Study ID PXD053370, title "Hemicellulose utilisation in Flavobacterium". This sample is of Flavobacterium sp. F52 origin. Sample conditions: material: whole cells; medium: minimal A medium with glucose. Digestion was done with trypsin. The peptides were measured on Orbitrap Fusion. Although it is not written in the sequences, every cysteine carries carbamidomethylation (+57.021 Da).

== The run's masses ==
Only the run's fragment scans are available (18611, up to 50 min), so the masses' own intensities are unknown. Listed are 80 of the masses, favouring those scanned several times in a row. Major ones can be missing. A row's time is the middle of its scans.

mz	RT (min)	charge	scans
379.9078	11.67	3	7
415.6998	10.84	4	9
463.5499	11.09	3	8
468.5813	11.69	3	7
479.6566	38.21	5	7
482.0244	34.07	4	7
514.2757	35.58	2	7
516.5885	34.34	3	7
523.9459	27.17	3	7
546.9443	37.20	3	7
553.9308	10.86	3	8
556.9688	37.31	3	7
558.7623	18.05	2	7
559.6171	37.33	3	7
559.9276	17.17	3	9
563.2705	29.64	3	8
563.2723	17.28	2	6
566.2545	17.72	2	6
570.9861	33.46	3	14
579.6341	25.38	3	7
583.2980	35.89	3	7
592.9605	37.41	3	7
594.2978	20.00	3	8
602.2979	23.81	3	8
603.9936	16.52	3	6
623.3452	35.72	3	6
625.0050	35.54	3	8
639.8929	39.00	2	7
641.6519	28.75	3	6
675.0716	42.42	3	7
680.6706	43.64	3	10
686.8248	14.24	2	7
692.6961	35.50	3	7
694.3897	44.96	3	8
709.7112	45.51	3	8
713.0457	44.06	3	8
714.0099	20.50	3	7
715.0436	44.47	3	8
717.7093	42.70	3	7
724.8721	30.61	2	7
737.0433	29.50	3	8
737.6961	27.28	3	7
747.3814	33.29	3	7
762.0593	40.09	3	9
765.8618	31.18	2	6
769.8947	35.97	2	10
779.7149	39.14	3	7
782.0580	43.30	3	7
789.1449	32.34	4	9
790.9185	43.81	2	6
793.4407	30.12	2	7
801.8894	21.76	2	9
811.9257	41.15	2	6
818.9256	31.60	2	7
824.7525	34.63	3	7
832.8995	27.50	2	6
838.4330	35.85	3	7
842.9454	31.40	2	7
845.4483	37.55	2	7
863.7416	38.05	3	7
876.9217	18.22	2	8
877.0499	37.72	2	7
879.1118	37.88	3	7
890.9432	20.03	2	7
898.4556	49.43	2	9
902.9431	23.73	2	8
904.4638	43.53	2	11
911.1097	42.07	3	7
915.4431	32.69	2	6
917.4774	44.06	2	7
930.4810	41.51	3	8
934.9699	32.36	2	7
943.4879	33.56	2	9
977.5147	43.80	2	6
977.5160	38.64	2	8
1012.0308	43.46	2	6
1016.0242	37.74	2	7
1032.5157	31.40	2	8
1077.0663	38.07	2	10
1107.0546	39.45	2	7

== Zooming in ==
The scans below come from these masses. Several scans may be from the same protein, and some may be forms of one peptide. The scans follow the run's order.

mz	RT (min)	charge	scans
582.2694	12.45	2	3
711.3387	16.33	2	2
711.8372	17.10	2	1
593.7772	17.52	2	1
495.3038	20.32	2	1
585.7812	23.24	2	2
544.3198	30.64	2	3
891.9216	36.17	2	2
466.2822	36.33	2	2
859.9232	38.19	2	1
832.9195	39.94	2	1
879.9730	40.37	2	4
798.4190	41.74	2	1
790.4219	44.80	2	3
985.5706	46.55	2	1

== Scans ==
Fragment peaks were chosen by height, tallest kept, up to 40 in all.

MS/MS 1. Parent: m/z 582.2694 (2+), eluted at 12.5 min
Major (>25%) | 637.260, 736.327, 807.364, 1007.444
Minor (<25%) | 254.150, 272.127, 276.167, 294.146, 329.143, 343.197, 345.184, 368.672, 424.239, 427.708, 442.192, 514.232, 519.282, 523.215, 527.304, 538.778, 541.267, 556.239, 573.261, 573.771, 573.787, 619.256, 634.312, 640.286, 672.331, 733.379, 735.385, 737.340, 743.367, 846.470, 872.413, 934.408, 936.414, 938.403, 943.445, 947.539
Interpretation: GVAEAVNNDM(+15.99)K
Match probability: 0.99
Protein: ATP synthase subunit delta (atpH, A0A444W2L8, Flavobacterium anhuiense)
What each peak is:
- 294.146: y2+
- 368.672: y6++
- 523.215: y4+
- 573.261: parent-H2O++
- 619.256: y5-H2O+
- 637.260: y5+
- 672.331: y6-CH4SO+
- 736.327: y6+
- 743.367: y7-CH4SO+
- 807.364: y7+
- 872.413: y8-CH4SO+
- 936.414: y8+
- 943.445: y9-CH4SO+
- 1007.444: y9+

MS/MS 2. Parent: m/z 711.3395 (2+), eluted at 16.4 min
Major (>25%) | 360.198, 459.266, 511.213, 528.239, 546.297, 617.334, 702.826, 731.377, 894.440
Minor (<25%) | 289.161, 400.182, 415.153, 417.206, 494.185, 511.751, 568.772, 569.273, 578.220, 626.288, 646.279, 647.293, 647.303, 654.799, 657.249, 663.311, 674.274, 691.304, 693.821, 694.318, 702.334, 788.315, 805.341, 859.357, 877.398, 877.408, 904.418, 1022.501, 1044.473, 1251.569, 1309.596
Interpretation: IGDNQYNASVANR
Match probability: 0.99
Protein: ATP synthase subunit delta (atpH, A0A444W2L8, Flavobacterium anhuiense)
What each peak is:
- 289.161: y2+
- 360.198: y3+
- 400.182: b4+
- 415.153: int. GDNQ
- 459.266: y4+
- 511.213: b5-NH3+
- 511.751: y9++
- 528.239: b5+
- 546.297: y5+
- 568.772: y10++
- 617.334: y6+
- 626.288: y11++
- 646.279: y12-NH3++
- 654.799: y12++
- 663.311: a6+
- 674.274: b6-NH3+
- 691.304: b6+
- 702.334: parent-H2O++
- 702.826: parent-NH3++
- 731.377: y7+
- 788.315: b7-NH3+
- 805.341: b7+
- 859.357: b8-NH3+
- 877.408: y8-NH3+
- 894.440: y8+
- 1022.501: y9+
- 1044.473: b10-H2O+
- 1251.569: y11+

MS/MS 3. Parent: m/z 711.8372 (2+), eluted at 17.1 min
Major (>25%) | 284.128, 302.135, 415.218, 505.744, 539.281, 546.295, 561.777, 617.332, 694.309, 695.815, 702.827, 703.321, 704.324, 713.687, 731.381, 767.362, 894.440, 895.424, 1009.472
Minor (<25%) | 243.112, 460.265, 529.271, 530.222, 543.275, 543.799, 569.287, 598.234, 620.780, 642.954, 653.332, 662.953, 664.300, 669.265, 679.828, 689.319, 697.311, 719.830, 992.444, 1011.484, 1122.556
Interpretation: IGDNQYNASVANR with an M+1 precursor
Match probability: 0.40
Runners-up: IGDN(+0.98)QYNASVANR, probability 0.35; IGDNQ(+0.98)YNASVANR, probability 0.05
Protein: ATP synthase subunit delta (atpH, A0A444W2L8, Flavobacterium anhuiense), if the peptide is right
What each peak is (first sequence):
- 529.271: y5-NH3+
- 546.295: y5+
- 617.332: y6+
- 702.827: parent-NH3++
- 731.381: y7+
- 894.440: y8+

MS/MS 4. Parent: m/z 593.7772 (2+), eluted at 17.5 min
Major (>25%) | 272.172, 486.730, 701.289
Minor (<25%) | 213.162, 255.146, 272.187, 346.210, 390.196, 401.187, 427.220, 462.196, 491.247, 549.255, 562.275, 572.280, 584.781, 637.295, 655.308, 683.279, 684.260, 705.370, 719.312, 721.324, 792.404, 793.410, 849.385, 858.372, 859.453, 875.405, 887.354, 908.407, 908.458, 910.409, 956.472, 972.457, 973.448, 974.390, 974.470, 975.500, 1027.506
Interpretation: DVPGVM(+15.99)NADPR
Match probability: 0.99
Protein: Aspartokinase (NU08_1546, A0A444W0M8, Flavobacterium anhuiense)
What each peak is:
- 255.146: y2-NH3+
- 272.172: y2+
- 401.187: int. PGVM(+15.99)
- 486.730: y9++
- 572.280: y5+
- 719.312: y6+
- 858.372: y8-NH3+
- 875.405: y8+
- 908.458: y9-CH4SO+
- 972.457: y9+

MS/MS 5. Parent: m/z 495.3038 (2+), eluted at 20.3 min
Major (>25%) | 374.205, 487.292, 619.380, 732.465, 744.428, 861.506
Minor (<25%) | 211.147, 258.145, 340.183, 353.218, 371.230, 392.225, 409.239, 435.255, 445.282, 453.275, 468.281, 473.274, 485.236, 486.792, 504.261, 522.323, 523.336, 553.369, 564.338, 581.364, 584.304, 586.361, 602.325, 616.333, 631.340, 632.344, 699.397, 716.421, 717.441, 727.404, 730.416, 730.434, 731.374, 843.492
Interpretation: KEIPLYVK
Match probability: 0.99
Protein: Aspartokinase (NU08_1546, A0A444W0M8, Flavobacterium anhuiense)
What each peak is:
- 258.145: b2+
- 353.218: b3-H2O+
- 371.230: b3+
- 374.205: int. PLY
- 409.239: y3+
- 468.281: b4+
- 473.274: int. PLYV
- 486.792: parent-NH3++
- 487.292: int. IPLY
- 522.323: y4+
- 553.369: a5+
- 564.338: b5-NH3+
- 581.364: b5+
- 619.380: y5+
- 727.404: b6-NH3+
- 732.465: y6+
- 744.428: b6+
- 843.492: b7+
- 861.506: y7+

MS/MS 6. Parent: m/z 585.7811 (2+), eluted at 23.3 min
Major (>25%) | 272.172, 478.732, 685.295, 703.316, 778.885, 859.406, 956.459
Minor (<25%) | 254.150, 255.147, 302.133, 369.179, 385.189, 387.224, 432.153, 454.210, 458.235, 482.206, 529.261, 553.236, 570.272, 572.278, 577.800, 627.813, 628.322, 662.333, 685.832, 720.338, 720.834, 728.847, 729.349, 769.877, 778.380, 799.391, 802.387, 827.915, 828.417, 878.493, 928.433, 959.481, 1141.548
Compared with scan 4, this peptide measures about 15.99 Da lighter. Recurring here: scan 4's y2+ and y5+. Shifted by that mass, divided by the ion's charge: scan 4's y6+ to 703.316, y8+ to 859.406, y9+ to 956.459, y9++ to 478.732.
Interpretation: DVPGVMNADPR
Match probability: 0.99
Protein: Aspartokinase (NU08_1546, A0A444W0M8, Flavobacterium anhuiense)
What each peak is:
- 254.150: int. VPG
- 255.147: y2-NH3+
- 272.172: y2+
- 369.179: b4+
- 385.189: int. PGVM
- 432.153: int. MNAD
- 458.235: y4+
- 478.732: y9++
- 570.272: int. PGVMNA
- 572.278: y5+
- 703.316: y6+
- 802.387: y7+
- 859.406: y8+
- 956.459: y9+

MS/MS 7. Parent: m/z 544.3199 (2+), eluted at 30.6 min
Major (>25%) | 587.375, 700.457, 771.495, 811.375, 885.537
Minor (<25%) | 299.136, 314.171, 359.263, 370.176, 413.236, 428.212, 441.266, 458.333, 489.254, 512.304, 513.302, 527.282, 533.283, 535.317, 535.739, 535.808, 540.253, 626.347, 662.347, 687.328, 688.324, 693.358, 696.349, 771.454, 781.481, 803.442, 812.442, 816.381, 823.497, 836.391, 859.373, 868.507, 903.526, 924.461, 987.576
Interpretation: TTNALEVVIK
Match probability: 0.99
Protein: Aspartokinase (NU08_1546, A0A444W0M8, Flavobacterium anhuiense)
What each peak is:
- 299.136: b3-H2O+
- 314.171: int. ALE
- 359.263: y3+
- 413.236: int. ALEV
- 428.212: int. NALE
- 441.266: int. LEVV
- 458.333: y4+
- 535.317: parent-H2O++
- 535.808: parent-NH3++
- 587.375: y5+
- 700.457: y6+
- 771.495: y7+
- 868.507: y8-NH3+
- 885.537: y8+

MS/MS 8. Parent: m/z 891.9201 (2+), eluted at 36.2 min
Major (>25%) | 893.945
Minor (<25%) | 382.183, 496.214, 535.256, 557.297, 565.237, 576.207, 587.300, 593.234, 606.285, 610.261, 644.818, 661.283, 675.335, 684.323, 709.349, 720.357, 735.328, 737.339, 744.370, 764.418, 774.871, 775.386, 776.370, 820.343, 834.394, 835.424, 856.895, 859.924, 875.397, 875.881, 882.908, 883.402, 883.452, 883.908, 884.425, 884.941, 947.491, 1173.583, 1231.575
Interpretation: AYFNNPELVEADAMAK
Match probability: 0.99
What each peak is:
- 382.183: b3+
- 496.214: b4+
- 535.256: y5+
- 587.300: y11++
- 593.234: b5-NH3+
- 606.285: y6+
- 610.261: b5+
- 735.328: y7+
- 774.871: y14++
- 834.394: y8+
- 882.908: parent-H2O++
- 883.402: parent-NH3++
- 883.908: parent-NH3++ iso1
- 947.491: y9+
- 1173.583: y11+
- 1231.575: b11-NH3+

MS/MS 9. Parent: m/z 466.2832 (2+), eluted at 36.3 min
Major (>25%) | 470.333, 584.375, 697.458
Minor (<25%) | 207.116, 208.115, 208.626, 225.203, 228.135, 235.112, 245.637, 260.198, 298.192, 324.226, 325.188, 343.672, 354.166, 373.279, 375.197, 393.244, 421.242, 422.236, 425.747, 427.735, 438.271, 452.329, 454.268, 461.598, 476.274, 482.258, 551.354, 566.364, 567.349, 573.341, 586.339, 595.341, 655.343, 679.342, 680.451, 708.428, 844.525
Interpretation: SFINPLLK
Match probability: 0.99
Protein: Aspartokinase (NU08_1546, A0A444W0M8, Flavobacterium anhuiense)
What each peak is:
- 207.116: a2+
- 228.135: int. IN
- 235.112: b2+
- 260.198: y2+
- 324.226: int. PLL
- 325.188: int. INP
- 373.279: y3+
- 438.271: int. INPL
- 470.333: y4+
- 567.349: y5-NH3+
- 584.375: y5+
- 655.343: b6-NH3+
- 697.458: y6+
- 844.525: y7+

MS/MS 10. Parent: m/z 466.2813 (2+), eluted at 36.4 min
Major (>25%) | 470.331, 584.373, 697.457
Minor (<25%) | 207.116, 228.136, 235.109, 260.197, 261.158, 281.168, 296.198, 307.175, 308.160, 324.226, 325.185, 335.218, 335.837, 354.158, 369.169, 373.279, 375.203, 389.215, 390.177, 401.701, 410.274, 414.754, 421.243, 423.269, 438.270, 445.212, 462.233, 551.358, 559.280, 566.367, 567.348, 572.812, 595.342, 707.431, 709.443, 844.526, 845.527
The same precursor as scan 9 and at about the same time. Recurring here: that scan's b2+, y2+, y3+, y4+, y5+, y6+ and y7+.
Interpretation: SFINPLLK
Match probability: 0.99
Protein: Aspartokinase (NU08_1546, A0A444W0M8, Flavobacterium anhuiense)
What each peak is:
- 235.109: b2+
- 260.197: y2+
- 261.158: int. FI
- 324.226: int. PLL
- 325.185: int. INP
- 373.279: y3+
- 375.203: int. FIN
- 438.270: int. INPL
- 462.233: b4+
- 470.331: y4+
- 559.280: b5+
- 567.348: y5-NH3+
- 584.373: y5+
- 697.457: y6+
- 844.526: y7+
- 845.527: y7+ iso1

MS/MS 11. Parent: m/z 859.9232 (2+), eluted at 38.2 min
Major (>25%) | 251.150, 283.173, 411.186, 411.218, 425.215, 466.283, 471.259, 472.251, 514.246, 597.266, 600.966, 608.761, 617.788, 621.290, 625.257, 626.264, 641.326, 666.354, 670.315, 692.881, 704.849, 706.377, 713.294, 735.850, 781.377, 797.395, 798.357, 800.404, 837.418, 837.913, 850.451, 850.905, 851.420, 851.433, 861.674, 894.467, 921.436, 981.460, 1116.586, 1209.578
Interpretation: YFENASLLN(+0.98)QISYR
Match probability: 0.85
Protein: Aspartokinase (NU08_1546, A0A444W0M8, Flavobacterium anhuiense)
What each peak is:
- 425.215: y3+
- 597.266: a5+
- 625.257: b5+
- 666.354: y5+
- 704.849: y12++
- 781.377: y6+
- 850.905: parent-H2O++
- 851.420: parent-NH3++
- 894.467: y7+
- 921.436: b8-NH3+

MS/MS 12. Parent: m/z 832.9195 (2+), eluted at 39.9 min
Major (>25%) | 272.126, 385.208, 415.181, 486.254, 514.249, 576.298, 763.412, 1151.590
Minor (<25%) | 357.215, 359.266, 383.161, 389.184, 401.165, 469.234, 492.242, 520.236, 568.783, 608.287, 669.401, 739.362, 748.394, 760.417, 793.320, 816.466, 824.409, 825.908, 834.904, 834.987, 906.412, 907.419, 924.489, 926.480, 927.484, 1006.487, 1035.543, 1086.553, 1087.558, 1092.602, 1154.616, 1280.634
Interpretation: GVDLEPQYPCFIVK
Match probability: 0.90
Protein: Aspartokinase (NU08_1546, A0A444W0M8, Flavobacterium anhuiense)
What each peak is:
- 272.126: b3+
- 357.215: a4+
- 359.266: y3+
- 385.208: b4+
- 389.184: int. PQY
- 486.254: a5+
- 514.249: b5+
- 576.298: y9++
- 739.362: b7+
- 763.412: y6+
- 824.409: parent-NH3++
- 926.480: y7+
- 1151.590: y9+
- 1280.634: y10+

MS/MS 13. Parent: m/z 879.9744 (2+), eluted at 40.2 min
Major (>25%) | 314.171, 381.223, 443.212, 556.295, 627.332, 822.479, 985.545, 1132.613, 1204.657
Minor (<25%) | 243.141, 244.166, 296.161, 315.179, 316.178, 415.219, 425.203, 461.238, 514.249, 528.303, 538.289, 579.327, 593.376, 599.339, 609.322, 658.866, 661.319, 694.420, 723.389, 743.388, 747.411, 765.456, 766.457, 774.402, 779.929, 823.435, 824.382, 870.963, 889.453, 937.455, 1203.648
Interpretation: EAIELAFYGATVIHPK
Match probability: 0.99
Protein: Aspartokinase (NU08_1546, A0A444W0M8, Flavobacterium anhuiense)
What each peak is:
- 244.166: y2+
- 296.161: b3-H2O+
- 314.171: b3+
- 381.223: y3+
- 415.219: a4+
- 425.203: b4-H2O+
- 443.212: b4+
- 461.238: int. ELAF
- 528.303: a5+
- 538.289: b5-H2O+
- 556.295: b5+
- 593.376: y5+
- 599.339: a6+
- 609.322: b6-H2O+
- 627.332: b6+
- 658.866: y12++
- 694.420: y6+
- 723.389: y13++
- 765.456: y7+
- 774.402: b7+
- 779.929: y14++
- 822.479: y8+
- 870.963: parent-H2O++
- 937.455: b8+
- 985.545: y9+
- 1132.613: y10+
- 1203.648: y11+

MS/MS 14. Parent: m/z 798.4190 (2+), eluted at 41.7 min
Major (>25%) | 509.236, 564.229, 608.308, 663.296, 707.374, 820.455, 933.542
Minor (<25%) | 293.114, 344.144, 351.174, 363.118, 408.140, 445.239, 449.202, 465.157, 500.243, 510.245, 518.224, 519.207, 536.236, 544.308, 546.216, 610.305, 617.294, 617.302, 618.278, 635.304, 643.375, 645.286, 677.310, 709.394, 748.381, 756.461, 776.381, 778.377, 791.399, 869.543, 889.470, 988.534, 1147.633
Interpretation: VGYEDVILVVSAM(+15.99)GK
Match probability: 0.99
Protein: Aspartokinase (NU08_1546, A0A444W0M8, Flavobacterium anhuiense)
What each peak is:
- 293.114: int. YE
- 344.144: int. EDV
- 408.140: int. YED
- 445.239: y5-CH4SO+
- 449.202: b4+
- 465.157: int. GYED
- 509.236: y5+
- 536.236: a5+
- 544.308: y6-CH4SO+
- 546.216: b5-H2O+
- 564.229: b5+
- 608.308: y6+
- 635.304: a6+
- 643.375: y7-CH4SO+
- 645.286: b6-H2O+
- 663.296: b6+
- 707.374: y7+
- 748.381: a7+
- 756.461: y8-CH4SO+
- 776.381: b7+
- 820.455: y8+
- 869.543: y9-CH4SO+
- 889.470: b8+
- 933.542: y9+
- 988.534: b9+
- 1147.633: y11+

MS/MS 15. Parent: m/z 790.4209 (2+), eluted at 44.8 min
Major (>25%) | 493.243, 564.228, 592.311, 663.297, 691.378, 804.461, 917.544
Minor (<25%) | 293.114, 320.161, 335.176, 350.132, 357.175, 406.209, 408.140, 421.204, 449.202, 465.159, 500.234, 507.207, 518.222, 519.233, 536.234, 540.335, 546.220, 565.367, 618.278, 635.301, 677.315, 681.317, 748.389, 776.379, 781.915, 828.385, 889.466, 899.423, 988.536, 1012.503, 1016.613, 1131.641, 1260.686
Against scan 14, the neutral mass is about 16.00 Da lighter. Shared peaks include that scan's b4+, b5+, b6+, b7+, b8+ and b9+. Moved by the same mass: scan 14's y5+ to 493.243, y6+ to 592.311, y7+ to 691.378, y8+ to 804.461, y9+ to 917.544.
Interpretation: VGYEDVILVVSAMGK
Match probability: 0.99
Protein: Aspartokinase (NU08_1546, A0A444W0M8, Flavobacterium anhuiense)
What each peak is:
- 293.114: int. YE
- 320.161: b3+
- 335.176: y3+
- 350.132: int. GYE
- 406.209: y4+
- 408.140: int. YED
- 421.204: a4+
- 449.202: b4+
- 465.159: int. GYED
- 493.243: y5+
- 507.207: int. YEDV
- 536.234: a5+
- 546.220: b5-H2O+
- 564.228: b5+
- 592.311: y6+
- 635.301: a6+
- 663.297: b6+
- 691.378: y7+
- 748.389: a7+
- 776.379: b7+
- 781.915: parent-NH3++
- 804.461: y8+
- 889.466: b8+
- 917.544: y9+
- 988.536: b9+
- 1016.613: y10+
- 1131.641: y11+
- 1260.686: y12+
Probable second peptide in the scan: VAGEVLLAFETEFR (2+), giving b4+ 357.175, y5+ 681.317, y6+ 828.385, y7+ 899.423, y8+ 1012.503

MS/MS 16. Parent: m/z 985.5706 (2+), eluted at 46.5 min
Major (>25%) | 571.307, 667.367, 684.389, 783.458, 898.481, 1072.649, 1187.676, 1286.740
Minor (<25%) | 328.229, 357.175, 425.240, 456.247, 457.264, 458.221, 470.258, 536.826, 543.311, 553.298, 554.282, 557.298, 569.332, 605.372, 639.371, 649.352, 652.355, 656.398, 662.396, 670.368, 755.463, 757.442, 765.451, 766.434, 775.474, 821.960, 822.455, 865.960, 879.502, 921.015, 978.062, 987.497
Interpretation: ITIENIVDPSIIGGFILR
Match probability: 0.99
Protein: ATP synthase subunit delta (atpH, A0A444W2L8, Flavobacterium anhuiense)
What each peak is:
- 357.175: int. IEN
- 425.240: int. IVDP
- 456.247: int. ENIV
- 457.264: b4+
- 458.221: int. TIEN
- 470.258: int. IENI
- 536.826: y10++
- 543.311: a5+
- 553.298: b5-H2O+
- 554.282: b5-NH3+
- 571.307: b5+
- 605.372: y5+
- 656.398: a6+
- 662.396: y6+
- 667.367: b6-NH3+
- 684.389: b6+
- 755.463: a7+
- 757.442: y14++
- 765.451: b7-H2O+
- 766.434: b7-NH3+
- 775.474: y7+
- 783.458: b7+
- 821.960: y15++
- 898.481: b8+
- 1072.649: y10+
- 1187.676: y11+
- 1286.740: y12+

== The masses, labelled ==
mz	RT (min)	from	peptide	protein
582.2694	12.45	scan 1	GVAEAVNNDM(+15.99)K	atpH
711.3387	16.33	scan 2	IGDNQYNASVANR	atpH
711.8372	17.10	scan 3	IGDNQYNASVANR with an M+1 precursor (only a guess)	atpH, if the peptide is right
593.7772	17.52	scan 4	DVPGVM(+15.99)NADPR	Aspartokinase (A0A444W0M8)
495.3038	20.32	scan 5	KEIPLYVK	Aspartokinase (A0A444W0M8)
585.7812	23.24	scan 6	DVPGVMNADPR	Aspartokinase (A0A444W0M8)
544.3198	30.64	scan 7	TTNALEVVIK	Aspartokinase (A0A444W0M8)
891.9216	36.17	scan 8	AYFNNPELVEADAMAK	-
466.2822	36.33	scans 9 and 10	SFINPLLK	Aspartokinase (A0A444W0M8)
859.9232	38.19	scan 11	YFENASLLN(+0.98)QISYR	Aspartokinase (A0A444W0M8)
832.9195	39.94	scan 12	GVDLEPQYPCFIVK	Aspartokinase (A0A444W0M8)
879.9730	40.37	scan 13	EAIELAFYGATVIHPK	Aspartokinase (A0A444W0M8)
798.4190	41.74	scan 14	VGYEDVILVVSAM(+15.99)GK	Aspartokinase (A0A444W0M8)
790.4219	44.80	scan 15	VGYEDVILVVSAMGK	Aspartokinase (A0A444W0M8)
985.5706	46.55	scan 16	ITIENIVDPSIIGGFILR	atpH

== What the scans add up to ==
- Scans 1, 2 and 16: 3 peptides of ATP synthase subunit delta (atpH, A0A444W2L8, Flavobacterium anhuiense). These scans cover residues 22-32 and 137-167 of its 177 residues. Scan 3 may belong here too.
- Scans 4, 5, 6, 7, 9, 10, 11, 12, 13, 14 and 15: 8 peptides of Aspartokinase (NU08_1546, A0A444W0M8, Flavobacterium anhuiense). These scans cover residues 27-51, 221-261, 269-284 and 291-304 of its 419 residues.